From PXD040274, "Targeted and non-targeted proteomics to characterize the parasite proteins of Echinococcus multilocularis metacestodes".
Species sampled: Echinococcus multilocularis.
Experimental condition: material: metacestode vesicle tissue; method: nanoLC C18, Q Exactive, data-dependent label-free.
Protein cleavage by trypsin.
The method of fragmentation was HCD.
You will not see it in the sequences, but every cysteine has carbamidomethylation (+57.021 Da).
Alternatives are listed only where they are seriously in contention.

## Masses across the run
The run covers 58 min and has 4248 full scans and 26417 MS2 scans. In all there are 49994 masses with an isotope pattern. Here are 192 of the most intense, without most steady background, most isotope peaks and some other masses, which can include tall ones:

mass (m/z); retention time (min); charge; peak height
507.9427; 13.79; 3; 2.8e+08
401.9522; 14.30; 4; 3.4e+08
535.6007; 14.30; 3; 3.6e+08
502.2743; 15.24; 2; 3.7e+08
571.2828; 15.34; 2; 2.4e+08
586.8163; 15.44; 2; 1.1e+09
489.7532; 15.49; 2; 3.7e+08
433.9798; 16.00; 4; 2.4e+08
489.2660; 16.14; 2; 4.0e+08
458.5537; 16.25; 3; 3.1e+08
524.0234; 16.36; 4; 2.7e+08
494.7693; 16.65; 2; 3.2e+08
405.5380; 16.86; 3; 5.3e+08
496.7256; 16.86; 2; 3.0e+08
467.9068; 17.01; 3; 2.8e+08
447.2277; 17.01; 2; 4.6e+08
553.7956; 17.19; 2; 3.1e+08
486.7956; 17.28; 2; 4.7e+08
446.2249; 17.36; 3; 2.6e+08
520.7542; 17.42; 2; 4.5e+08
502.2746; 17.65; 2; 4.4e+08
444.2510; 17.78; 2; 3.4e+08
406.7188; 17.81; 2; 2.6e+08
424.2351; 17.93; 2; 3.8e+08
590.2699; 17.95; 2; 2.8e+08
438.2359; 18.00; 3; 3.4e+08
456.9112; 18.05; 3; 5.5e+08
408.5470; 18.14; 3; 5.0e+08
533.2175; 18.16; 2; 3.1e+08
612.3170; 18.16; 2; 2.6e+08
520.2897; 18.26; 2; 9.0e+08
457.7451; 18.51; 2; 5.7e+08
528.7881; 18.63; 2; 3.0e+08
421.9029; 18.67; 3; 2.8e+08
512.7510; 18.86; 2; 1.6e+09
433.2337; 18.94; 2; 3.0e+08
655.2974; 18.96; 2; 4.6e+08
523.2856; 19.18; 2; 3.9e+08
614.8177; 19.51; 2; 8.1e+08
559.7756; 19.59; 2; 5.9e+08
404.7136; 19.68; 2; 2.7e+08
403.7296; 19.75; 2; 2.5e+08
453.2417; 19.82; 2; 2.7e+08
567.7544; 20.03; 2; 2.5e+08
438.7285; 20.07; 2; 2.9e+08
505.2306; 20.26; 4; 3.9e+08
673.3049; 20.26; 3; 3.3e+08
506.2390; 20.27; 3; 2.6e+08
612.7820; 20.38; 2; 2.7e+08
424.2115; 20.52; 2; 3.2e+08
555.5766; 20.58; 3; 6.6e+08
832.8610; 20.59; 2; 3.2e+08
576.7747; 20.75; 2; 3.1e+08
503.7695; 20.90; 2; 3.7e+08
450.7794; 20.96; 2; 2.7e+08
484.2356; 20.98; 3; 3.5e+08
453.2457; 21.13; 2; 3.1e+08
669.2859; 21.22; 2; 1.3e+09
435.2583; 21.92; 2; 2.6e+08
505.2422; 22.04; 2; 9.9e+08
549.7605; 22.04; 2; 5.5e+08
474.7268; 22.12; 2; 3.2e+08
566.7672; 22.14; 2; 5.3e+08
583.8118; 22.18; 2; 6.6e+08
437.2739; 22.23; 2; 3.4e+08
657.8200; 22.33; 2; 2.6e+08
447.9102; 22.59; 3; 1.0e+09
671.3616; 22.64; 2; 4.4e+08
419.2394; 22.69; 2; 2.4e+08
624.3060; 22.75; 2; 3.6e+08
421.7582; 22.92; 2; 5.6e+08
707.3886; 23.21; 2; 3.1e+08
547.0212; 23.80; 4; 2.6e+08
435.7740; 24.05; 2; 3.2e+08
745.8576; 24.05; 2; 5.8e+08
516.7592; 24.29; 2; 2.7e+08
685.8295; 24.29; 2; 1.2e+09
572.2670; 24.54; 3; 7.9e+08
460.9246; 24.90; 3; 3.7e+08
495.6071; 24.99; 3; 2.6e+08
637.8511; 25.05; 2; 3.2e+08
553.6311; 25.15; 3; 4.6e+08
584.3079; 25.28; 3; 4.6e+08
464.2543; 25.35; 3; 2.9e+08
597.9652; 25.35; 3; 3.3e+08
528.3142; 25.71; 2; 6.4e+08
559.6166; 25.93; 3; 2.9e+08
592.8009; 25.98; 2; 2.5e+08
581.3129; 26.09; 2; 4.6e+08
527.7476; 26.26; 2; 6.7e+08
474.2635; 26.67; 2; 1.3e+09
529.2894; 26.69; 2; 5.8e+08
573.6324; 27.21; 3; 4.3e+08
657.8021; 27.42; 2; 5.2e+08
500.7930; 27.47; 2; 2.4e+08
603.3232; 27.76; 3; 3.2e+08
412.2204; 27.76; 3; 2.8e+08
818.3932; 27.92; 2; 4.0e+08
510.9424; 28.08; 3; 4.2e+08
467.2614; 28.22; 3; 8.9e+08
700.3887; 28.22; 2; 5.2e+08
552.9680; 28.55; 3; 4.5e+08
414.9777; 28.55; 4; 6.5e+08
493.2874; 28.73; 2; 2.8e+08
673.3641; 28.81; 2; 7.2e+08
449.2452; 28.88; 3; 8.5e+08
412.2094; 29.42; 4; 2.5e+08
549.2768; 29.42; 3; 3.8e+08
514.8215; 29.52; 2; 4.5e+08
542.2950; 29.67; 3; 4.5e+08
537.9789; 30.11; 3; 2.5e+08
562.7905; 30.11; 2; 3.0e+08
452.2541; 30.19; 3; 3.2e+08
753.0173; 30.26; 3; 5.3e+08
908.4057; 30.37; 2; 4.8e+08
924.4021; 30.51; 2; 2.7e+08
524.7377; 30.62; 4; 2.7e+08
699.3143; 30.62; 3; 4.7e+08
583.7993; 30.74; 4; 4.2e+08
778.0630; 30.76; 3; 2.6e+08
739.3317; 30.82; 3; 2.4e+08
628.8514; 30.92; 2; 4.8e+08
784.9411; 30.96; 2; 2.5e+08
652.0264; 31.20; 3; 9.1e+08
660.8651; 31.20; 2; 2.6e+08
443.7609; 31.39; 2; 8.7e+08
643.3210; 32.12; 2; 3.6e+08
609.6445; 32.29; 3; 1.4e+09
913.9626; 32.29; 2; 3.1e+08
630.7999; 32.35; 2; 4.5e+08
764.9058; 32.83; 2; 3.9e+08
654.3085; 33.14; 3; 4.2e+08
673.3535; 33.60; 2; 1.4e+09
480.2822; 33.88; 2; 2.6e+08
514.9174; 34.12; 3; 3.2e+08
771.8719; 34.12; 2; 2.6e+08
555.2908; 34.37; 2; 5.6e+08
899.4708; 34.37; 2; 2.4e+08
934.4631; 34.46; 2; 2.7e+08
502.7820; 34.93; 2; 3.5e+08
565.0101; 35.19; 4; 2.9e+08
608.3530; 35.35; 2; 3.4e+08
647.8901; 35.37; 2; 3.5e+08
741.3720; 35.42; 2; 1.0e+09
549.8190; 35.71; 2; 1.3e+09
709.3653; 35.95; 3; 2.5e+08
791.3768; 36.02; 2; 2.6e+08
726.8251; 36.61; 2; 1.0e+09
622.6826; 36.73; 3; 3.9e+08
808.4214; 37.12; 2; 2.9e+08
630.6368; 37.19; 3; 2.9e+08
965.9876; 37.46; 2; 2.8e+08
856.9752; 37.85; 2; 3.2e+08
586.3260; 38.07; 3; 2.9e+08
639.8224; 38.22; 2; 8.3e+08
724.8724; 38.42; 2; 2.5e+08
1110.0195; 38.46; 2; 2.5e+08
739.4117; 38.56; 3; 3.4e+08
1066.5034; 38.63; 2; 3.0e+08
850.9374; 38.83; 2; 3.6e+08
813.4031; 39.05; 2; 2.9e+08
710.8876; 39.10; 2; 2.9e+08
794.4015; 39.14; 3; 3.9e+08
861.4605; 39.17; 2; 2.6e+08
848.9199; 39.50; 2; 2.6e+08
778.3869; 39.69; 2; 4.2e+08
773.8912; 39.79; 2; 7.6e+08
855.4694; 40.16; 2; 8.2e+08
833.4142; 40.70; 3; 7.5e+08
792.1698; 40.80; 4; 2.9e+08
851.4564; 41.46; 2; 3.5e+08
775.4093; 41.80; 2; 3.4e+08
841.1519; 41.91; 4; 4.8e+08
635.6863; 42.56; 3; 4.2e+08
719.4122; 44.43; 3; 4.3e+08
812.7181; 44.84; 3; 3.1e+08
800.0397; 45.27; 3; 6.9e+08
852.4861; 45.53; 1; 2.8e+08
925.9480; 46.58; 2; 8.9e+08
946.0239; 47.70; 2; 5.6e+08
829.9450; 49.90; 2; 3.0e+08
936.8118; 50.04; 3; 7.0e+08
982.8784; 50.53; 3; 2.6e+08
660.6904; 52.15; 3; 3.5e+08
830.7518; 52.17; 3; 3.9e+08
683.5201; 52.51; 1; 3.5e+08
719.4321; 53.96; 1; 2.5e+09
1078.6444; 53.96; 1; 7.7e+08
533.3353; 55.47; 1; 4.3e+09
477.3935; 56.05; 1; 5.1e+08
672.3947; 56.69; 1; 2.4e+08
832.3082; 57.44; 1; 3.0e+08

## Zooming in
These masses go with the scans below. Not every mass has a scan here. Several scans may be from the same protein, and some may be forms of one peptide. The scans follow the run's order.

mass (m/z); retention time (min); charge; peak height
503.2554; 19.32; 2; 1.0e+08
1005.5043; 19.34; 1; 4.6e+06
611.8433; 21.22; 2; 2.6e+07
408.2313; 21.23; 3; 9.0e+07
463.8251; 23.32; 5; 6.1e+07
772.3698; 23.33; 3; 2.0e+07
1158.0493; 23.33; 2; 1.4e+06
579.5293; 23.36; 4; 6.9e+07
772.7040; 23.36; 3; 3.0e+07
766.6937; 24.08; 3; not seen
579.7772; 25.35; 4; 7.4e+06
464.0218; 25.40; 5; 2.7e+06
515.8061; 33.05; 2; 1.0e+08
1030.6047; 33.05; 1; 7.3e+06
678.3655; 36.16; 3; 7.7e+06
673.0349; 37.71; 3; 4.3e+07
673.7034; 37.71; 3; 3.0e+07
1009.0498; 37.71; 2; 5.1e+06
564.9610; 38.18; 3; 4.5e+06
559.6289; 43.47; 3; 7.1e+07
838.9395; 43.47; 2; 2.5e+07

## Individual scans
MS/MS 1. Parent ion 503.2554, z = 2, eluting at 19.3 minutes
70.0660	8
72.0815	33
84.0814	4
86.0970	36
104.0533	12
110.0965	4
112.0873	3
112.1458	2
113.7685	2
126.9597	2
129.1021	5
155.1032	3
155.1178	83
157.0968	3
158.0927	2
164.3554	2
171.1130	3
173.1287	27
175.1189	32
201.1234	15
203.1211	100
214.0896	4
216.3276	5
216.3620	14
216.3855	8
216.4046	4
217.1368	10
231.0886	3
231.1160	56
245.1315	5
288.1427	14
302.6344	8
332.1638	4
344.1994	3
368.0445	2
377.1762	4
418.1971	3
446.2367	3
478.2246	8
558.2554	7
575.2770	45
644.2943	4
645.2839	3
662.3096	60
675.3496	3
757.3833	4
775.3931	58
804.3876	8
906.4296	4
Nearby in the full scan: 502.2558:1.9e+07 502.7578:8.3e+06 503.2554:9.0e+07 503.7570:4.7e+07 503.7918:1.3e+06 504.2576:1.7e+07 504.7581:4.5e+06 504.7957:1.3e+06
Possible identities: {"VMISPTSDR": 0.99}
Source protein: Aconitate hydratase, mitochondrial (EmuJ_000158800, A0A087VZY6)
Fragment matches:
70.0660	8	immonium P
72.0815	33	immonium V
84.0814	4	?
86.0970	36	immonium L/I
104.0533	12	immonium M
110.0965	4	?
112.0873	3	immonium R-NH3
112.1458	2	?
113.7685	2	?
126.9597	2	?
129.1021	5	?
155.1032	3	?
155.1178	83	?
157.0968	3	?
158.0927	2	y1-NH3
164.3554	2	?
171.1130	3	?
173.1287	27	IS-CO internal
175.1189	32	y1
201.1234	15	IS internal
203.1211	100	a2
214.0896	4	?
216.3276	5	?
216.3620	14	?
216.3855	8	?
216.4046	4	?
217.1368	10	MI-CO internal
231.0886	3	?
231.1160	56	b2
245.1315	5	MI internal
288.1427	14	y5 2+
302.6344	8	?
332.1638	4	MIS internal
344.1994	3	b3
368.0445	2	?
377.1762	4	y3
418.1971	3	?
446.2367	3	?
478.2246	8	y4
558.2554	7	y5-NH3
575.2770	45	y5
644.2943	4	y6-H2O
645.2839	3	y6-NH3
662.3096	60	y6
675.3496	3	?
757.3833	4	y7-H2O
775.3931	58	y7
804.3876	8	?
906.4296	4	y8

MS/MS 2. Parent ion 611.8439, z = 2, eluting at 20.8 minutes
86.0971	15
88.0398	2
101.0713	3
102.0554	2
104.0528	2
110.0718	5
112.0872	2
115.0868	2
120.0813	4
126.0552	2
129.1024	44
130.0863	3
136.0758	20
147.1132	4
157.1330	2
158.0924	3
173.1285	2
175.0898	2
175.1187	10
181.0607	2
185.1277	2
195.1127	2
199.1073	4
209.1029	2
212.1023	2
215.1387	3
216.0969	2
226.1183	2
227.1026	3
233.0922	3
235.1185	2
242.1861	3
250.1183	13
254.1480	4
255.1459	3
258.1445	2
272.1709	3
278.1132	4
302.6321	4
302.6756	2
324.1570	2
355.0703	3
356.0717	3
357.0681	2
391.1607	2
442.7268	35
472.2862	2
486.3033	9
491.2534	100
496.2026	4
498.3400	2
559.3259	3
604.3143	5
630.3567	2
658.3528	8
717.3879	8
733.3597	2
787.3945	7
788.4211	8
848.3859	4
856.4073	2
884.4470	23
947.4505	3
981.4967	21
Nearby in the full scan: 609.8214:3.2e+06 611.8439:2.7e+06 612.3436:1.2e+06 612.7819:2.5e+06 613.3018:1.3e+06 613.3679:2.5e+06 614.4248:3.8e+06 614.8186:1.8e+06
Possible identities: {"LKPPEGDTLPR": 0.99}
Source protein: Aconitate hydratase, mitochondrial (EmuJ_000158800, A0A087VZY6)
Fragment matches:
86.0971	15	immonium L/I
88.0398	2	immonium D
101.0713	3	?
102.0554	2	immonium E
104.0528	2	?
110.0718	5	?
112.0872	2	immonium R-NH3
115.0868	2	?
120.0813	4	?
126.0552	2	?
129.1024	44	?
130.0863	3	?
136.0758	20	?
147.1132	4	?
157.1330	2	?
158.0924	3	y1-NH3
173.1285	2	?
175.0898	2	?
175.1187	10	y1
181.0607	2	?
185.1277	2	?
195.1127	2	PP internal
199.1073	4	PE-CO internal
209.1029	2	?
212.1023	2	?
215.1387	3	TL internal
216.0969	2	?
226.1183	2	?
227.1026	3	PE internal
233.0922	3	?
235.1185	2	?
242.1861	3	b2
250.1183	13	?
254.1480	4	?
255.1459	3	y2-NH3
258.1445	2	?
272.1709	3	y2
278.1132	4	?
302.6321	4	?
302.6756	2	b6-H2O 2+
324.1570	2	PPE internal
355.0703	3	?
356.0717	3	?
357.0681	2	?
391.1607	2	?
442.7268	35	y8 2+
472.2862	2	?
486.3033	9	y4
491.2534	100	y9 2+
496.2026	4	PPEGD internal
498.3400	2	?
559.3259	3	?
604.3143	5	?
630.3567	2	?
658.3528	8	y6
717.3879	8	?
733.3597	2	?
787.3945	7	y7
788.4211	8	?
848.3859	4	?
856.4073	2	?
884.4470	23	y8
947.4505	3	?
981.4967	21	y9
Probable second peptide in the scan: NYVDEPTMQK, charge 2, m/z 612.78; its peaks: y1 147.1132, b2 278.1132, y5 604.3143, y6 733.3597, y7 848.3859, y8 947.4505

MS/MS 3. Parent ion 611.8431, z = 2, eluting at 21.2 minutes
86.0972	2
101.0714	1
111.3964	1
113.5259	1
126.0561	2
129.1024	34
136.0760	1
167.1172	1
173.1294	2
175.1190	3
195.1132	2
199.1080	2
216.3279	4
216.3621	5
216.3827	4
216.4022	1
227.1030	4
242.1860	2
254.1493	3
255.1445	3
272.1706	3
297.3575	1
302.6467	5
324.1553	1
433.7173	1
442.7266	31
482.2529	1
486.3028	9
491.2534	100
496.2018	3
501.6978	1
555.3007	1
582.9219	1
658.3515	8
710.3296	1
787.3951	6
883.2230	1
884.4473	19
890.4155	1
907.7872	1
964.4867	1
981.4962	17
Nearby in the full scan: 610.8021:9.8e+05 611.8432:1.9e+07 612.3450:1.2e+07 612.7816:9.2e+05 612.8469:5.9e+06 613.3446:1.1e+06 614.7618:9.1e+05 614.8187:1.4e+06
The same precursor as scan 2 and at about the same time. Shared peaks include scan 2's y2, y4, y6, y7, y8, y8 2+, y9 and y9 2+.
Possible identities: {"LKPPEGDTLPR": 0.99}
Source protein: Aconitate hydratase, mitochondrial (EmuJ_000158800, A0A087VZY6)
Fragment matches:
86.0972	2	immonium L/I
101.0714	1	?
111.3964	1	?
113.5259	1	?
126.0561	2	?
129.1024	34	?
136.0760	1	?
167.1172	1	PP-CO internal
173.1294	2	?
175.1190	3	y1
195.1132	2	PP internal
199.1080	2	PE-CO internal
216.3279	4	?
216.3621	5	?
216.3827	4	?
216.4022	1	?
227.1030	4	PE internal
242.1860	2	b2
254.1493	3	?
255.1445	3	y2-NH3
272.1706	3	y2
297.3575	1	?
302.6467	5	?
324.1553	1	PPE internal
433.7173	1	y8-H2O 2+
442.7266	31	y8 2+
482.2529	1	y9-H2O 2+
486.3028	9	y4
491.2534	100	y9 2+
496.2018	3	PPEGD internal
501.6978	1	?
555.3007	1	y10 2+
582.9219	1	?
658.3515	8	y6
710.3296	1	?
787.3951	6	y7
883.2230	1	?
884.4473	19	y8
890.4155	1	?
907.7872	1	?
964.4867	1	?
981.4962	17	y9

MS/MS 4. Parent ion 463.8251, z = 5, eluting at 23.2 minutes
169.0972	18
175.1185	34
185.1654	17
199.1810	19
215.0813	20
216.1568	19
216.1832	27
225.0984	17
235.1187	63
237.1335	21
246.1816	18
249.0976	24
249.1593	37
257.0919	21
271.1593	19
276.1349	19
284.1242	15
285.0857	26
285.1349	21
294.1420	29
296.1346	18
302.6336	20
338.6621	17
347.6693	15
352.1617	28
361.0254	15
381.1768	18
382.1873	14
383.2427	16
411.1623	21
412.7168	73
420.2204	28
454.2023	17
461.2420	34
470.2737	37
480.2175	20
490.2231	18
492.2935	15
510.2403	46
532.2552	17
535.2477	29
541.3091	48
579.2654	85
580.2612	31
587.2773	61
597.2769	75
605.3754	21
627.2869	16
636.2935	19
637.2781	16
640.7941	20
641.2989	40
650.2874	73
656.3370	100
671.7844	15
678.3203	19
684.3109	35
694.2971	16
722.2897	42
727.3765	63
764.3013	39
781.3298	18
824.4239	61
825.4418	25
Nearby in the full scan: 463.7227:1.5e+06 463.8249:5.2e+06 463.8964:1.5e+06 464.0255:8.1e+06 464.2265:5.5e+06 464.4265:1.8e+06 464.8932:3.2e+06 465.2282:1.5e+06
Possible identities: {"NGFQHVDPHFQSPPADASHVK": 0.90}
Source protein: Aconitate hydratase, mitochondrial (EmuJ_000158800, A0A087VZY6)
Fragment matches:
169.0972	18	?
175.1185	34	?
185.1654	17	?
199.1810	19	?
215.0813	20	?
216.1568	19	?
216.1832	27	?
225.0984	17	?
235.1187	63	?
237.1335	21	?
246.1816	18	y2
249.0976	24	?
249.1593	37	?
257.0919	21	?
271.1593	19	y5 2+
276.1349	19	?
284.1242	15	b5-NH3 2+
285.0857	26	?
285.1349	21	?
294.1420	29	?
296.1346	18	ASH internal
302.6336	20	?
338.6621	17	?
347.6693	15	?
352.1617	28	HVD internal
361.0254	15	?
381.1768	18	PPAD internal
382.1873	14	PHF internal
383.2427	16	y3
411.1623	21	DASH internal
412.7168	73	y8 2+
420.2204	28	?
454.2023	17	?
461.2420	34	y9 2+
470.2737	37	y4
480.2175	20	QHVD internal
490.2231	18	?
492.2935	15	?
510.2403	46	?
532.2552	17	?
535.2477	29	?
541.3091	48	y5
579.2654	85	?
580.2612	31	?
587.2773	61	?
597.2769	75	PHFQS internal
605.3754	21	?
627.2869	16	?
636.2935	19	?
637.2781	16	?
640.7941	20	?
641.2989	40	?
650.2874	73	?
656.3370	100	y6
671.7844	15	?
678.3203	19	?
684.3109	35	?
694.2971	16	?
722.2897	42	?
727.3765	63	y7
764.3013	39	?
781.3298	18	b7-NH3
824.4239	61	y8
825.4418	25	?

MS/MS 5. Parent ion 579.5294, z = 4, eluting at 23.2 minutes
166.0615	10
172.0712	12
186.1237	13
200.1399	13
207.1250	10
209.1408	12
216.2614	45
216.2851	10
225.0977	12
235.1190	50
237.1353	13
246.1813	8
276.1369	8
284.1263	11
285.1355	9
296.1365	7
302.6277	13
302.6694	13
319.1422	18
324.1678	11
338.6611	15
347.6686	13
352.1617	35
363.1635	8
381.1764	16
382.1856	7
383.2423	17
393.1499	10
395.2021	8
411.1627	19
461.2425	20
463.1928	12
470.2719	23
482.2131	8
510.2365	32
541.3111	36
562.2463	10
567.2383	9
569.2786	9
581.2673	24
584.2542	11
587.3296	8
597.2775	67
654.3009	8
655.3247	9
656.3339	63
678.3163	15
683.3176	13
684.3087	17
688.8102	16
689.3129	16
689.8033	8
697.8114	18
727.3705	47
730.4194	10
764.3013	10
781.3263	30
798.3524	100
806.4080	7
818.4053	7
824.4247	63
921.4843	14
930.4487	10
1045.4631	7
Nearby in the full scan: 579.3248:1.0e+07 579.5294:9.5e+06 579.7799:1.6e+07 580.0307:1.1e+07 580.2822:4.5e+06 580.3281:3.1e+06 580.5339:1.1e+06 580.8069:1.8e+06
Same neutral mass as scan 4, in a different charge state and at about the same time. Recurring here: scan 4's y2, y3, y4, y5, y6, y7, y8 and y9 2+.
Possible identities: {"NGFQHVDPHFQSPPADASHVK": 0.99}
Source protein: Aconitate hydratase, mitochondrial (EmuJ_000158800, A0A087VZY6)
Fragment matches:
166.0615	10	?
172.0712	12	b2
186.1237	13	?
200.1399	13	?
207.1250	10	PH-CO internal
209.1408	12	HV-CO internal
216.2614	45	?
216.2851	10	?
225.0977	12	SH internal
235.1190	50	PH internal
237.1353	13	HV internal
246.1813	8	y2
276.1369	8	?
284.1263	11	PAD internal
285.1355	9	HF internal
296.1365	7	ASH internal
302.6277	13	?
302.6694	13	?
319.1422	18	b3
324.1678	11	SHV internal
338.6611	15	?
347.6686	13	?
352.1617	35	HVD internal
363.1635	8	FQS internal
381.1764	16	PPAD internal
382.1856	7	PHF internal
383.2423	17	y3
393.1499	10	?
395.2021	8	ASHV internal
411.1627	19	DASH internal
461.2425	20	y9 2+
463.1928	12	?
470.2719	23	y4
482.2131	8	?
510.2365	32	?
541.3111	36	y5
562.2463	10	?
567.2383	9	b5-NH3
569.2786	9	?
581.2673	24	b10-H2O 2+
584.2542	11	b5
587.3296	8	?
597.2775	67	PHFQS internal
654.3009	8	b11 2+
655.3247	9	?
656.3339	63	y6
678.3163	15	?
683.3176	13	b6
684.3087	17	?
688.8102	16	b12-H2O 2+
689.3129	16	b12-NH3 2+
689.8033	8	?
697.8114	18	b12 2+
727.3705	47	y7
730.4194	10	?
764.3013	10	?
781.3263	30	b7-NH3
798.3524	100	b7
806.4080	7	y8-H2O
818.4053	7	?
824.4247	63	y8
921.4843	14	y9
930.4487	10	?
1045.4631	7	?

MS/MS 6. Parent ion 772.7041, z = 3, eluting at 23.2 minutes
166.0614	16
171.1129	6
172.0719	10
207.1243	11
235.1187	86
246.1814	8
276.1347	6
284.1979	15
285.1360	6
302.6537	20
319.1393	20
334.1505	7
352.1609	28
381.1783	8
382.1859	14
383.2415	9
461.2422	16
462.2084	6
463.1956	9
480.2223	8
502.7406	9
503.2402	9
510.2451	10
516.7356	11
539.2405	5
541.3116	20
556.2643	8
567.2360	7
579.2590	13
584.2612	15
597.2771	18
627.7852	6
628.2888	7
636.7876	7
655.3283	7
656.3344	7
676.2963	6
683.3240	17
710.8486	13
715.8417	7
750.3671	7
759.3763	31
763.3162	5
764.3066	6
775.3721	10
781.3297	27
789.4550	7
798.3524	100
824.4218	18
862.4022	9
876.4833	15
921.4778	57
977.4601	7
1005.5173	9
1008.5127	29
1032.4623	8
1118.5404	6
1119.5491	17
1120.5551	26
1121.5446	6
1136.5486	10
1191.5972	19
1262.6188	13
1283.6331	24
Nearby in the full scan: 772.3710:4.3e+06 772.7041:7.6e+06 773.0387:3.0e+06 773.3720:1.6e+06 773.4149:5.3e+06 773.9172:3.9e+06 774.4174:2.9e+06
Possible identities: {"NGFQHVDPHFQSPPADASHVK as its M+1 isotope": 0.99}
Source protein: Aconitate hydratase, mitochondrial (EmuJ_000158800, A0A087VZY6)
Fragment matches:
166.0614	16	?
171.1129	6	?
172.0719	10	b2
207.1243	11	PH-CO internal
235.1187	86	PH internal
246.1814	8	y2
276.1347	6	FQ internal
284.1979	15	?
285.1360	6	HF internal
302.6537	20	?
319.1393	20	b3
334.1505	7	?
352.1609	28	HVD internal
381.1783	8	PPAD internal
382.1859	14	PHF internal
383.2415	9	y3
461.2422	16	y9 2+
462.2084	6	?
463.1956	9	?
480.2223	8	QHVD internal
502.7406	9	?
503.2402	9	?
510.2451	10	PHFQ internal
516.7356	11	b9 2+
539.2405	5	?
541.3116	20	y5
556.2643	8	a5
567.2360	7	b5-NH3
579.2590	13	?
584.2612	15	b5
597.2771	18	PHFQS internal
627.7852	6	?
628.2888	7	?
636.7876	7	?
655.3283	7	a6
656.3344	7	y6
676.2963	6	?
683.3240	17	b6
710.8486	13	y13 2+
715.8417	7	?
750.3671	7	y14-H2O 2+
759.3763	31	y14 2+
763.3162	5	?
764.3066	6	?
775.3721	10	?
781.3297	27	b7-NH3
789.4550	7	?
798.3524	100	b7
824.4218	18	y8
862.4022	9	?
876.4833	15	?
921.4778	57	y9
977.4601	7	?
1005.5173	9	?
1008.5127	29	y10
1032.4623	8	b9
1118.5404	6	?
1119.5491	17	y11-NH3
1120.5551	26	y11-NH3 isotope
1121.5446	6	?
1136.5486	10	?
1191.5972	19	?
1262.6188	13	?
1283.6331	24	y12

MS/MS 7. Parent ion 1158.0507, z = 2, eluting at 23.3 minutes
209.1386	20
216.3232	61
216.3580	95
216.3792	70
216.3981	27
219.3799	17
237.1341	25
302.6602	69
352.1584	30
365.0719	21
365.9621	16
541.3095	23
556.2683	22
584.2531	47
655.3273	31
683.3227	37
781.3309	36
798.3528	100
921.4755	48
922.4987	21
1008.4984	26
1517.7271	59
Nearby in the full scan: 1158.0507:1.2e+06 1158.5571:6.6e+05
The same neutral mass as scan 5, at another charge and at about the same time. Recurring here: that scan's b5, b6, b7, y5 and y9.
Possible identities: {"NGFQHVDPHFQSPPADASHVK": 0.90}
Source protein: Aconitate hydratase, mitochondrial (EmuJ_000158800, A0A087VZY6)
Fragment matches:
209.1386	20	HV-CO internal
216.3232	61	?
216.3580	95	?
216.3792	70	?
216.3981	27	?
219.3799	17	?
237.1341	25	HV internal
302.6602	69	?
352.1584	30	HVD internal
365.0719	21	?
365.9621	16	?
541.3095	23	y5
556.2683	22	?
584.2531	47	b5
655.3273	31	a6
683.3227	37	b6
781.3309	36	b7-NH3
798.3528	100	b7
921.4755	48	y9
922.4987	21	?
1008.4984	26	y10
1517.7271	59	y14

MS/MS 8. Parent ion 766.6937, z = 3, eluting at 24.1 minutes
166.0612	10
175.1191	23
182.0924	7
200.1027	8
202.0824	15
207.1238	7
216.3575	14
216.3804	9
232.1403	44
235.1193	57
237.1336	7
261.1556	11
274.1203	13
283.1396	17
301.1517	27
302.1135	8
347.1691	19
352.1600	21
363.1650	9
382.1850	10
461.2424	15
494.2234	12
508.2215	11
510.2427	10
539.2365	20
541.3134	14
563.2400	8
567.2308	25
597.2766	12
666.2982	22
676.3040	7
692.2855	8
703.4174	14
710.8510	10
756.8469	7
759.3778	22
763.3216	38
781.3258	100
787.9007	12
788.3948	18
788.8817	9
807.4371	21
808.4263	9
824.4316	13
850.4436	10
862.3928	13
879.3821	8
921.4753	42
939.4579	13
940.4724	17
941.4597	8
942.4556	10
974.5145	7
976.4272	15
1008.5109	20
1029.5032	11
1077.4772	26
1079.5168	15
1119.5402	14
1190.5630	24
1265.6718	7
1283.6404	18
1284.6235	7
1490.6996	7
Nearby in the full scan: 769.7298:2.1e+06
Possible identities: {"N(-nh3)GFQHVDPHFQSPPADASHVK": 0.30, "NGFQ(-nh3)HVDPHFQSPPADASHVK": 0.10}
These differ only in where the modification sits.
Source protein: Aconitate hydratase, mitochondrial (EmuJ_000158800, A0A087VZY6), if the peptide is right
Fragment matches under the best match:
166.0612	10	?
175.1191	23	?
182.0924	7	?
200.1027	8	?
202.0824	15	?
207.1238	7	?
216.3575	14	?
216.3804	9	?
232.1403	44	?
235.1193	57	?
237.1336	7	?
261.1556	11	?
274.1203	13	a3
283.1396	17	?
301.1517	27	?
302.1135	8	b3
347.1691	19	?
352.1600	21	HVD internal
363.1650	9	FQS internal
382.1850	10	PHF internal
461.2424	15	y9 2+
494.2234	12	?
508.2215	11	b9 2+
510.2427	10	PHFQ internal
539.2365	20	a5
541.3134	14	y5
563.2400	8	?
567.2308	25	b5
597.2766	12	PHFQS internal
666.2982	22	b6
676.3040	7	?
692.2855	8	?
703.4174	14	?
710.8510	10	y13 2+
756.8469	7	?
759.3778	22	y14 2+
763.3216	38	b7-H2O
781.3258	100	b7
787.9007	12	?
788.3948	18	?
788.8817	9	?
807.4371	21	?
808.4263	9	?
824.4316	13	y8
850.4436	10	?
862.3928	13	?
879.3821	8	b16 2+
921.4753	42	y9
939.4579	13	?
940.4724	17	?
941.4597	8	?
942.4556	10	?
974.5145	7	?
976.4272	15	?
1008.5109	20	y10
1029.5032	11	?
1077.4772	26	?
1079.5168	15	?
1119.5402	14	y11-NH3
1190.5630	24	?
1265.6718	7	?
1283.6404	18	y12
1284.6235	7	?
1490.6996	7	?

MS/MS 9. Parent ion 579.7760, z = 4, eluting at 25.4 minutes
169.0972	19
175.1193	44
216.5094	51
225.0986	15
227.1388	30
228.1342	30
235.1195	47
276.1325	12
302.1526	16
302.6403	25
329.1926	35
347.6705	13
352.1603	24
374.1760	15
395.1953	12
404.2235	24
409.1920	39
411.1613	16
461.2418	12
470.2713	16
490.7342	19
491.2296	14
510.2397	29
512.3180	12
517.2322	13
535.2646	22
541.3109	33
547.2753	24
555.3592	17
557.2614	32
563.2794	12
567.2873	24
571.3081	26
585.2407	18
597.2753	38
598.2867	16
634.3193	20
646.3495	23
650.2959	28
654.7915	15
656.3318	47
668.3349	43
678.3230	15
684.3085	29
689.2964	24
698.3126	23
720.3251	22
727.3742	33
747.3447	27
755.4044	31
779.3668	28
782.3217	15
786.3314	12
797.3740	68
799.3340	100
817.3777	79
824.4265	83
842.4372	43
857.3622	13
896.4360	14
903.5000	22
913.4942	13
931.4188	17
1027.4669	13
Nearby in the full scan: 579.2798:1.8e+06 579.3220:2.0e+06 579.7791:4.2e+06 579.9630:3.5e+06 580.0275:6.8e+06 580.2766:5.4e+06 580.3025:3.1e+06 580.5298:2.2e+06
Against scan 4, this peptide measures about 0.99 Da heavier. The peaks in common include that scan's y4, y5, y6, y7, y8 and y9 2+.
Possible identities: {"N(deam)GFQHVDPHFQSPPADASHVK": 0.90}
Source protein: Aconitate hydratase, mitochondrial (EmuJ_000158800, A0A087VZY6)
Fragment matches:
169.0972	19	?
175.1193	44	?
216.5094	51	?
225.0986	15	?
227.1388	30	?
228.1342	30	?
235.1195	47	?
276.1325	12	?
302.1526	16	?
302.6403	25	?
329.1926	35	?
347.6705	13	?
352.1603	24	HVD internal
374.1760	15	?
395.1953	12	?
404.2235	24	?
409.1920	39	?
411.1613	16	DASH internal
461.2418	12	y9 2+
470.2713	16	y4
490.7342	19	?
491.2296	14	?
510.2397	29	?
512.3180	12	?
517.2322	13	b9 2+
535.2646	22	?
541.3109	33	y5
547.2753	24	?
555.3592	17	?
557.2614	32	?
563.2794	12	?
567.2873	24	?
571.3081	26	?
585.2407	18	b5
597.2753	38	PHFQS internal
598.2867	16	?
634.3193	20	?
646.3495	23	?
650.2959	28	?
654.7915	15	b11 2+
656.3318	47	y6
668.3349	43	?
678.3230	15	?
684.3085	29	b6
689.2964	24	b12-H2O 2+
698.3126	23	b12 2+
720.3251	22	?
727.3742	33	y7
747.3447	27	?
755.4044	31	?
779.3668	28	?
782.3217	15	?
786.3314	12	?
797.3740	68	?
799.3340	100	b7
817.3777	79	?
824.4265	83	y8
842.4372	43	?
857.3622	13	?
896.4360	14	?
903.5000	22	?
913.4942	13	?
931.4188	17	?
1027.4669	13	?

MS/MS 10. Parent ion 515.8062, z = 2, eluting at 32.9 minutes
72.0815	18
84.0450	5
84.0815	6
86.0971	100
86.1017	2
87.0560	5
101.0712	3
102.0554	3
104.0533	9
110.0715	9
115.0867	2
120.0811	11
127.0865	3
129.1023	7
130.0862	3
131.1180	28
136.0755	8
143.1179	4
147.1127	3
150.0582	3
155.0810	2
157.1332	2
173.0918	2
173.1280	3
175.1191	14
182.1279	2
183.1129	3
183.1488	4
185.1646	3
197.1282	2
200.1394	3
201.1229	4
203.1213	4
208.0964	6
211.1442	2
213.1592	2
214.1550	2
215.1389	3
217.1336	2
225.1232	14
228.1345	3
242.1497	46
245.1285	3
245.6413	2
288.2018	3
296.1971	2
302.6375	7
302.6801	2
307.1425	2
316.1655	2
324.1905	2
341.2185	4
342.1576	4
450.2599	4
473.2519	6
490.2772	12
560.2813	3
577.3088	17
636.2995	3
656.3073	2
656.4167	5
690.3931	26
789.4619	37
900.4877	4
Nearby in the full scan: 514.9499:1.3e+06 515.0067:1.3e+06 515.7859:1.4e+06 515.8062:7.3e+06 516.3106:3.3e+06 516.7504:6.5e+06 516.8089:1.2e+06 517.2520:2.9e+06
Possible identities: {"LQVLSPFAR": 0.99}
Source protein: Aconitate hydratase, mitochondrial (EmuJ_000158800, A0A087VZY6)
Fragment matches:
72.0815	18	immonium V
84.0450	5	immonium Q-NH3
84.0815	6	?
86.0971	100	immonium L/I
86.1017	2	?
87.0560	5	?
101.0712	3	immonium Q
102.0554	3	?
104.0533	9	?
110.0715	9	?
115.0867	2	?
120.0811	11	immonium F
127.0865	3	?
129.1023	7	?
130.0862	3	?
131.1180	28	?
136.0755	8	?
143.1179	4	?
147.1127	3	?
150.0582	3	?
155.0810	2	?
157.1332	2	?
173.0918	2	?
173.1280	3	LS-CO internal
175.1191	14	y1
182.1279	2	?
183.1129	3	LS-H2O internal
183.1488	4	?
185.1646	3	VL-CO internal
197.1282	2	?
200.1394	3	QV-CO internal
201.1229	4	LS internal
203.1213	4	?
208.0964	6	?
211.1442	2	?
213.1592	2	VL internal
214.1550	2	a2
215.1389	3	?
217.1336	2	PF-CO internal
225.1232	14	b2-NH3
228.1345	3	QV internal
242.1497	46	b2
245.1285	3	PF internal
245.6413	2	y4 2+
288.2018	3	?
296.1971	2	?
302.6375	7	?
302.6801	2	?
307.1425	2	?
316.1655	2	PFA internal
324.1905	2	b3-NH3
341.2185	4	b3
342.1576	4	?
450.2599	4	y8-H2O 2+
473.2519	6	y4-NH3
490.2772	12	y4
560.2813	3	y5-NH3
577.3088	17	y5
636.2995	3	?
656.3073	2	?
656.4167	5	?
690.3931	26	y6
789.4619	37	y7
900.4877	4	y8-NH3

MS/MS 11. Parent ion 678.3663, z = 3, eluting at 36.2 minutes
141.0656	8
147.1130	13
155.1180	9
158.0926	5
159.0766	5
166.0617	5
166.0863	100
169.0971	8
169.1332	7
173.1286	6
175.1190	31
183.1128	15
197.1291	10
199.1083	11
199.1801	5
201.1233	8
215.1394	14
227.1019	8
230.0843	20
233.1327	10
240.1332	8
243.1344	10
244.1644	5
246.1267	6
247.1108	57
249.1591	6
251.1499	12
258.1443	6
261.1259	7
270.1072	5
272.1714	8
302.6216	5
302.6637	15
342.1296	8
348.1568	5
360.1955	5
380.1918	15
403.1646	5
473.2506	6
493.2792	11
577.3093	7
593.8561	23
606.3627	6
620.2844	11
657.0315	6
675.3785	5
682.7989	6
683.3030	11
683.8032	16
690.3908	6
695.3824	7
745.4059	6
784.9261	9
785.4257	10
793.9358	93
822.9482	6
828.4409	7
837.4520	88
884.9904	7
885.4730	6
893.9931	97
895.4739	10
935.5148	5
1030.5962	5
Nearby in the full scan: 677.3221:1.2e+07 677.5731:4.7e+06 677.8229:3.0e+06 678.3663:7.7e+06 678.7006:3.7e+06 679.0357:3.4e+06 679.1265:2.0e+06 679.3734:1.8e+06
Against scan 10, the neutral mass is about 1002.48 Da heavier. The peaks in common include that scan's y1, y5 and y6.
Possible identities: {"VM(ox)ISPTSDRLQVLSPFAR": 0.99}
Source protein: Aconitate hydratase, mitochondrial (EmuJ_000158800, A0A087VZY6)
Fragment matches:
141.0656	8	?
147.1130	13	?
155.1180	9	?
158.0926	5	y1-NH3
159.0766	5	?
166.0617	5	?
166.0863	100	?
169.0971	8	?
169.1332	7	?
173.1286	6	IS-CO internal
175.1190	31	y1
183.1128	15	b2-CH4SO
197.1291	10	?
199.1083	11	PT internal
199.1801	5	?
201.1233	8	IS internal
215.1394	14	?
227.1019	8	?
230.0843	20	?
233.1327	10	M(ox)I-CO internal
240.1332	8	?
243.1344	10	?
244.1644	5	?
246.1267	6	?
247.1108	57	b2
249.1591	6	?
251.1499	12	?
258.1443	6	?
261.1259	7	M(ox)I internal
270.1072	5	?
272.1714	8	?
302.6216	5	?
302.6637	15	?
342.1296	8	?
348.1568	5	M(ox)IS internal
360.1955	5	b3
380.1918	15	?
403.1646	5	?
473.2506	6	y4-NH3
493.2792	11	?
577.3093	7	y5
593.8561	23	y10 2+
606.3627	6	?
620.2844	11	?
657.0315	6	precursor-CH4SO 3+
675.3785	5	?
682.7989	6	?
683.3030	11	?
683.8032	16	?
690.3908	6	y6
695.3824	7	?
745.4059	6	y13 2+
784.9261	9	y14-H2O 2+
785.4257	10	y14-NH3 2+
793.9358	93	y14 2+
822.9482	6	?
828.4409	7	y15-H2O 2+
837.4520	88	y15 2+
884.9904	7	y16-H2O 2+
885.4730	6	b16-H2O 2+
893.9931	97	y16 2+
895.4739	10	?
935.5148	5	?
1030.5962	5	y9

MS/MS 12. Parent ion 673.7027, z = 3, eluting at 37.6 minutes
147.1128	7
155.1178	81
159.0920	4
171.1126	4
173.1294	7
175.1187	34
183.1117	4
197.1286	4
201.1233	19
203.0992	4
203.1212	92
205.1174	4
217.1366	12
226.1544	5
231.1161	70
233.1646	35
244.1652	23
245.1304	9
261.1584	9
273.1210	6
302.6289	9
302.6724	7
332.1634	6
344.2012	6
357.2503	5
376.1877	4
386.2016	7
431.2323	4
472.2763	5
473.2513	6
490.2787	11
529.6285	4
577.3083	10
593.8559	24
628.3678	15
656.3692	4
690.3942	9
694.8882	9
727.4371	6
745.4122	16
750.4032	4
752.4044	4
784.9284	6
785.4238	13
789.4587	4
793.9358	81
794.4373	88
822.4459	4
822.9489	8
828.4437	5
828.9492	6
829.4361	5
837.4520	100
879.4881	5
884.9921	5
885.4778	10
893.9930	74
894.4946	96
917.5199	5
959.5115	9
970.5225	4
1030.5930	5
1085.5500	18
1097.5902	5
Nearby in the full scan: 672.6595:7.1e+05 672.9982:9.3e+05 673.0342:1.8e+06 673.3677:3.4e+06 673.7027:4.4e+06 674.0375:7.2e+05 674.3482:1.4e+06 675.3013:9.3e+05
Possible identities: {"VMISPTSDRLQVLSPFAR as its M+2 isotope": 0.99}
Source protein: Aconitate hydratase, mitochondrial (EmuJ_000158800, A0A087VZY6)
Fragment matches:
147.1128	7	?
155.1178	81	?
159.0920	4	?
171.1126	4	?
173.1294	7	IS-CO internal
175.1187	34	y1
183.1117	4	IS-H2O internal
197.1286	4	?
201.1233	19	IS internal
203.0992	4	?
203.1212	92	a2
205.1174	4	?
217.1366	12	MI-CO internal
226.1544	5	?
231.1161	70	b2
233.1646	35	?
244.1652	23	?
245.1304	9	MI internal
261.1584	9	?
273.1210	6	?
302.6289	9	?
302.6724	7	?
332.1634	6	MIS internal
344.2012	6	b3
357.2503	5	?
376.1877	4	?
386.2016	7	?
431.2323	4	b4
472.2763	5	?
473.2513	6	y4-NH3
490.2787	11	y4
529.6285	4	?
577.3083	10	y5
593.8559	24	y10 2+
628.3678	15	?
656.3692	4	?
690.3942	9	y6
694.8882	9	y12 2+
727.4371	6	?
745.4122	16	y13 2+
750.4032	4	?
752.4044	4	?
784.9284	6	y14-H2O 2+
785.4238	13	y14-NH3 2+
789.4587	4	y7
793.9358	81	y14 2+
794.4373	88	y14 2+ isotope
822.4459	4	?
822.9489	8	?
828.4437	5	y15-H2O 2+
828.9492	6	y15-H2O 2+ isotope
829.4361	5	?
837.4520	100	y15 2+
879.4881	5	?
884.9921	5	y16-H2O 2+
885.4778	10	y16-NH3 2+
893.9930	74	y16 2+
894.4946	96	y16 2+ isotope
917.5199	5	y8
959.5115	9	y17 2+
970.5225	4	?
1030.5930	5	?
1085.5500	18	?
1097.5902	5	?

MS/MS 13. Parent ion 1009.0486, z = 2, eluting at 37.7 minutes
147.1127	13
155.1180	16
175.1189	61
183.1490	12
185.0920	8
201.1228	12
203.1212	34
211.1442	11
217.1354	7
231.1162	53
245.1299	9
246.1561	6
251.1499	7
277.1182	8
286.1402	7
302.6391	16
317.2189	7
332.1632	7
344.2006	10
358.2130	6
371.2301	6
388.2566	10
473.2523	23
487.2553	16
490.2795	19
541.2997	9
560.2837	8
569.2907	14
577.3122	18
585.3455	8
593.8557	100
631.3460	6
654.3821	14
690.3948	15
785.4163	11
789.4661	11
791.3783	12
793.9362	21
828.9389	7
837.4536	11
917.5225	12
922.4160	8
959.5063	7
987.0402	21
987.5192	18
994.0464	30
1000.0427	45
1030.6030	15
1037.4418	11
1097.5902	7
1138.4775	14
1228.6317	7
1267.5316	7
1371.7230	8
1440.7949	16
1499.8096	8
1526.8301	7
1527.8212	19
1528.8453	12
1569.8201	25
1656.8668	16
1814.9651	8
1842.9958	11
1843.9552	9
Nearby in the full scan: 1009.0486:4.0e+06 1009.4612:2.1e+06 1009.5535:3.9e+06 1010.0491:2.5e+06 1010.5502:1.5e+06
Compared with scan 11, this peptide measures about 15.99 Da lighter. Shared peaks include scan 11's y1, y5, y6, y9, y10 2+, y14 2+ and y15 2+. Moved by the same mass: scan 11's b2 to 231.1162, b3 to 344.2006.
Possible identities: {"VMISPTSDRLQVLSPFAR": 0.99}
Source protein: Aconitate hydratase, mitochondrial (EmuJ_000158800, A0A087VZY6)
Fragment matches:
147.1127	13	?
155.1180	16	?
175.1189	61	y1
183.1490	12	?
185.0920	8	SP internal
201.1228	12	IS internal
203.1212	34	a2
211.1442	11	?
217.1354	7	MI-CO internal
231.1162	53	b2
245.1299	9	MI internal
246.1561	6	y2
251.1499	7	?
277.1182	8	?
286.1402	7	SPT internal
302.6391	16	?
317.2189	7	?
332.1632	7	MIS internal
344.2006	10	b3
358.2130	6	?
371.2301	6	?
388.2566	10	?
473.2523	23	y4-NH3
487.2553	16	?
490.2795	19	y4
541.2997	9	?
560.2837	8	y5-NH3
569.2907	14	?
577.3122	18	y5
585.3455	8	y10-NH3 2+
593.8557	100	y10 2+
631.3460	6	?
654.3821	14	?
690.3948	15	y6
785.4163	11	y14-NH3 2+
789.4661	11	y7
791.3783	12	?
793.9362	21	y14 2+
828.9389	7	y15-NH3 2+
837.4536	11	y15 2+
917.5225	12	y8
922.4160	8	?
959.5063	7	y17 2+
987.0402	21	?
987.5192	18	?
994.0464	30	?
1000.0427	45	precursor-H2O 2+
1030.6030	15	y9
1037.4418	11	?
1097.5902	7	?
1138.4775	14	?
1228.6317	7	b11
1267.5316	7	?
1371.7230	8	?
1440.7949	16	b13
1499.8096	8	?
1526.8301	7	?
1527.8212	19	b14
1528.8453	12	?
1569.8201	25	?
1656.8668	16	y15-NH3
1814.9651	8	?
1842.9958	11	b17
1843.9552	9	?

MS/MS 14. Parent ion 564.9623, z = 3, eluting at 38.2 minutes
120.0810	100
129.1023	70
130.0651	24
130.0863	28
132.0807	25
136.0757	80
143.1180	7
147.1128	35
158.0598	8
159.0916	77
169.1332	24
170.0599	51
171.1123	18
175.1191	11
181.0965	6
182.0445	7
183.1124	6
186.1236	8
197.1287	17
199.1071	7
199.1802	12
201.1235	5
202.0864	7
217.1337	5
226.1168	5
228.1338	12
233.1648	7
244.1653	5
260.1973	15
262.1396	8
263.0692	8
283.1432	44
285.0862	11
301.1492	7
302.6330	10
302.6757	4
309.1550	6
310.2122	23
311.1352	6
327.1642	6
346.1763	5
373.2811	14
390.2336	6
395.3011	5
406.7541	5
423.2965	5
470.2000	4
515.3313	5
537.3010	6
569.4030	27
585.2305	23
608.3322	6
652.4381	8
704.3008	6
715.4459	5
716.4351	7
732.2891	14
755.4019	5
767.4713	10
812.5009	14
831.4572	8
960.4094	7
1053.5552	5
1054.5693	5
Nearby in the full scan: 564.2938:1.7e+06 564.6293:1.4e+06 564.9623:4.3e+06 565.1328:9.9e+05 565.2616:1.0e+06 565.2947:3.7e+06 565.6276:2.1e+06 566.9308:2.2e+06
Possible identities: {"WDGKDFLDM(ox)PVLIK": 0.90}
Source protein: Aconitate hydratase, mitochondrial (EmuJ_000158800, A0A087VZY6)
Fragment matches:
120.0810	100	immonium F
129.1023	70	y1-H2O
130.0651	24	?
130.0863	28	y1-NH3
132.0807	25	?
136.0757	80	?
143.1180	7	?
147.1128	35	y1
158.0598	8	?
159.0916	77	immonium W
169.1332	24	?
170.0599	51	?
171.1123	18	?
175.1191	11	?
181.0965	6	?
182.0445	7	?
183.1124	6	?
186.1236	8	?
197.1287	17	?
199.1071	7	?
199.1802	12	?
201.1235	5	?
202.0864	7	?
217.1337	5	?
226.1168	5	?
228.1338	12	?
233.1648	7	?
244.1653	5	?
260.1973	15	y2
262.1396	8	?
263.0692	8	?
283.1432	44	?
285.0862	11	?
301.1492	7	DGK internal
302.6330	10	?
302.6757	4	?
309.1550	6	?
310.2122	23	PVL internal
311.1352	6	?
327.1642	6	?
346.1763	5	?
373.2811	14	y3
390.2336	6	?
395.3011	5	?
406.7541	5	?
423.2965	5	PVLI internal
470.2000	4	b4-NH3
515.3313	5	?
537.3010	6	?
569.4030	27	y5
585.2305	23	b5-NH3
608.3322	6	?
652.4381	8	y6-CH4SO
704.3008	6	?
715.4459	5	?
716.4351	7	y6
732.2891	14	?
755.4019	5	?
767.4713	10	y7-CH4SO
812.5009	14	?
831.4572	8	y7
960.4094	7	b8-NH3
1053.5552	5	?
1054.5693	5	?

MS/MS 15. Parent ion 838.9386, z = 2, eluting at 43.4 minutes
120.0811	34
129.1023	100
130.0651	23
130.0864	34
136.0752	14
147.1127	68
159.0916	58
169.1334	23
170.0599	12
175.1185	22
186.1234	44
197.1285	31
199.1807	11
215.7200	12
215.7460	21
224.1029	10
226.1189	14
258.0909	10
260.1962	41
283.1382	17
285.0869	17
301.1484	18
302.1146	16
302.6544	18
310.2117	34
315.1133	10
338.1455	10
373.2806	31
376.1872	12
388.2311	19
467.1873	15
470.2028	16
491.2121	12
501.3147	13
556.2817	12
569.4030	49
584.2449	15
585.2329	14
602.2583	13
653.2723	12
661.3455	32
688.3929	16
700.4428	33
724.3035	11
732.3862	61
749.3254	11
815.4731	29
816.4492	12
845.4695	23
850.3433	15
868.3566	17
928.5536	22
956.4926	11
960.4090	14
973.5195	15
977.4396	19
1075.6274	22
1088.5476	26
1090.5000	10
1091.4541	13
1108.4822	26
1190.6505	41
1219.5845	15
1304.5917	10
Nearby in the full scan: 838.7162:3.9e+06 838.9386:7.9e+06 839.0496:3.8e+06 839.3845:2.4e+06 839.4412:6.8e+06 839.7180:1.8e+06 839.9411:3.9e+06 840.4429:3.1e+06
Relative to scan 14, the neutral mass is about 16.00 Da lighter. Recurring here: scan 14's y1, y2, y3 and y5. Moved by the same mass: that scan's y6 to 700.4428, y7 to 815.4731.
Possible identities: {"WDGKDFLDMPVLIK": 0.99}
Source protein: Aconitate hydratase, mitochondrial (EmuJ_000158800, A0A087VZY6)
Fragment matches:
120.0811	34	immonium F
129.1023	100	y1-H2O
130.0651	23	?
130.0864	34	y1-NH3
136.0752	14	?
147.1127	68	y1
159.0916	58	immonium W
169.1334	23	PV-CO internal
170.0599	12	?
175.1185	22	?
186.1234	44	GK internal
197.1285	31	PV internal
199.1807	11	?
215.7200	12	?
215.7460	21	?
224.1029	10	?
226.1189	14	?
258.0909	10	?
260.1962	41	y2
283.1382	17	?
285.0869	17	?
301.1484	18	DGK internal
302.1146	16	b2
302.6544	18	?
310.2117	34	PVL internal
315.1133	10	?
338.1455	10	?
373.2806	31	y3
376.1872	12	DFL internal
388.2311	19	?
467.1873	15	?
470.2028	16	b4-NH3
491.2121	12	DFLD internal
501.3147	13	?
556.2817	12	?
569.4030	49	y5
584.2449	15	b5-H2O
585.2329	14	b5-NH3
602.2583	13	b5
653.2723	12	?
661.3455	32	?
688.3929	16	y12 2+
700.4428	33	y6
724.3035	11	?
732.3862	61	?
749.3254	11	b6
815.4731	29	y7
816.4492	12	?
845.4695	23	?
850.3433	15	?
868.3566	17	?
928.5536	22	y8
956.4926	11	?
960.4090	14	b8-NH3
973.5195	15	?
977.4396	19	b8
1075.6274	22	y9
1088.5476	26	?
1090.5000	10	?
1091.4541	13	b9-NH3
1108.4822	26	b9
1190.6505	41	y10
1219.5845	15	?
1304.5917	10	b11

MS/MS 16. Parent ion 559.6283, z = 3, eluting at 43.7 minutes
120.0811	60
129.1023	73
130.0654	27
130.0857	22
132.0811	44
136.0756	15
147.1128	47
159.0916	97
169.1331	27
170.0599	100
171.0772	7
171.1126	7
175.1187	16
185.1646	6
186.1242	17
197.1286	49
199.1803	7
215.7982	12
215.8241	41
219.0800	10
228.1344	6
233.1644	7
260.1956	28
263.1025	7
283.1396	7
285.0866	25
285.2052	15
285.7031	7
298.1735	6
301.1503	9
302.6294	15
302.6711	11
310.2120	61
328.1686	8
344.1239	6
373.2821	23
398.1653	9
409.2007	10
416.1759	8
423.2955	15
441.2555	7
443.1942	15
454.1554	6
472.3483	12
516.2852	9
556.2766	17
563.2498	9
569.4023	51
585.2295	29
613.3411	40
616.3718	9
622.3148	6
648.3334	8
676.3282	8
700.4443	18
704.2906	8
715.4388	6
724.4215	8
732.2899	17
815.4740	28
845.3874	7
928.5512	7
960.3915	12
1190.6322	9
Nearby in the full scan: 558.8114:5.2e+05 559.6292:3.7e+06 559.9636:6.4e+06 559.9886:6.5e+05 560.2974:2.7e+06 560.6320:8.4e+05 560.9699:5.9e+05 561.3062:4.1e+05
Same neutral mass as scan 15, in a different charge state and at about the same time. Recurring here: that scan's y1, y2, y3, y5, y6, y7, y8 and y10.
Possible identities: {"WDGKDFLDMPVLIK": 0.99}
Source protein: Aconitate hydratase, mitochondrial (EmuJ_000158800, A0A087VZY6)
Fragment matches:
120.0811	60	immonium F
129.1023	73	y1-H2O
130.0654	27	?
130.0857	22	y1-NH3
132.0811	44	?
136.0756	15	?
147.1128	47	y1
159.0916	97	immonium W
169.1331	27	?
170.0599	100	?
171.0772	7	?
171.1126	7	?
175.1187	16	?
185.1646	6	?
186.1242	17	?
197.1286	49	?
199.1803	7	?
215.7982	12	?
215.8241	41	?
219.0800	10	?
228.1344	6	?
233.1644	7	?
260.1956	28	y2
263.1025	7	?
283.1396	7	?
285.0866	25	?
285.2052	15	y5 2+
285.7031	7	?
298.1735	6	?
301.1503	9	DGK internal
302.6294	15	?
302.6711	11	?
310.2120	61	PVL internal
328.1686	8	MPV internal
344.1239	6	?
373.2821	23	y3
398.1653	9	?
409.2007	10	?
416.1759	8	DGKD internal
423.2955	15	PVLI internal
441.2555	7	MPVL internal
443.1942	15	DMPV internal
454.1554	6	?
472.3483	12	y4
516.2852	9	?
556.2766	17	?
563.2498	9	?
569.4023	51	y5
585.2295	29	b5-NH3
613.3411	40	?
616.3718	9	?
622.3148	6	?
648.3334	8	?
676.3282	8	?
700.4443	18	y6
704.2906	8	?
715.4388	6	?
724.4215	8	?
732.2899	17	b6-NH3
815.4740	28	y7
845.3874	7	b7-NH3
928.5512	7	y8
960.3915	12	?
1190.6322	9	y10

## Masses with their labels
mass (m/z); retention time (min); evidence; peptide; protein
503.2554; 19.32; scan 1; VMISPTSDR; Aconitate hydratase, mitochondrial (A0A087VZY6)
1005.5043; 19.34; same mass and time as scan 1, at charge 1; VMISPTSDR; Aconitate hydratase, mitochondrial (A0A087VZY6)
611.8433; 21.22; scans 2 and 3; LKPPEGDTLPR; Aconitate hydratase, mitochondrial (A0A087VZY6)
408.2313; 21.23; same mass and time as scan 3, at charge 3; LKPPEGDTLPR; Aconitate hydratase, mitochondrial (A0A087VZY6)
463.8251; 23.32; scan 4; NGFQHVDPHFQSPPADASHVK; Aconitate hydratase, mitochondrial (A0A087VZY6)
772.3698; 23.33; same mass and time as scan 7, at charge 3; NGFQHVDPHFQSPPADASHVK; Aconitate hydratase, mitochondrial (A0A087VZY6)
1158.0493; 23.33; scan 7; NGFQHVDPHFQSPPADASHVK; Aconitate hydratase, mitochondrial (A0A087VZY6)
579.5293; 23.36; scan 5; NGFQHVDPHFQSPPADASHVK; Aconitate hydratase, mitochondrial (A0A087VZY6)
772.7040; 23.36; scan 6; NGFQHVDPHFQSPPADASHVK as its M+1 isotope; Aconitate hydratase, mitochondrial (A0A087VZY6)
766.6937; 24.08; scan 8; N(-nh3)GFQHVDPHFQSPPADASHVK (only a guess); Aconitate hydratase, mitochondrial (A0A087VZY6), if the peptide is right
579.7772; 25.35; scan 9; N(deam)GFQHVDPHFQSPPADASHVK; Aconitate hydratase, mitochondrial (A0A087VZY6)
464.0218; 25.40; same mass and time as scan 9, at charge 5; N(deam)GFQHVDPHFQSPPADASHVK; Aconitate hydratase, mitochondrial (A0A087VZY6)
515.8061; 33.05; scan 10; LQVLSPFAR; Aconitate hydratase, mitochondrial (A0A087VZY6)
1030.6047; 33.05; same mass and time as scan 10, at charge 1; LQVLSPFAR; Aconitate hydratase, mitochondrial (A0A087VZY6)
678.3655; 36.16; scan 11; VM(ox)ISPTSDRLQVLSPFAR; Aconitate hydratase, mitochondrial (A0A087VZY6)
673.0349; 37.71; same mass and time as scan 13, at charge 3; VMISPTSDRLQVLSPFAR; Aconitate hydratase, mitochondrial (A0A087VZY6)
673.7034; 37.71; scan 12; VMISPTSDRLQVLSPFAR as its M+2 isotope; Aconitate hydratase, mitochondrial (A0A087VZY6)
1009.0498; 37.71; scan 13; VMISPTSDRLQVLSPFAR; Aconitate hydratase, mitochondrial (A0A087VZY6)
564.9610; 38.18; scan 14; WDGKDFLDM(ox)PVLIK; Aconitate hydratase, mitochondrial (A0A087VZY6)
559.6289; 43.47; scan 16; WDGKDFLDMPVLIK; Aconitate hydratase, mitochondrial (A0A087VZY6)
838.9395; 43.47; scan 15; WDGKDFLDMPVLIK; Aconitate hydratase, mitochondrial (A0A087VZY6)

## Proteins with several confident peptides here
- Scans 1, 2, 3, 4, 5, 6, 7, 9, 10, 11, 12, 13, 14, 15 and 16: 6 peptides of Aconitate hydratase, mitochondrial (EmuJ_000158800, A0A087VZY6). These scans cover residues 522-585 of its 781 residues. Scan 8 may belong here too.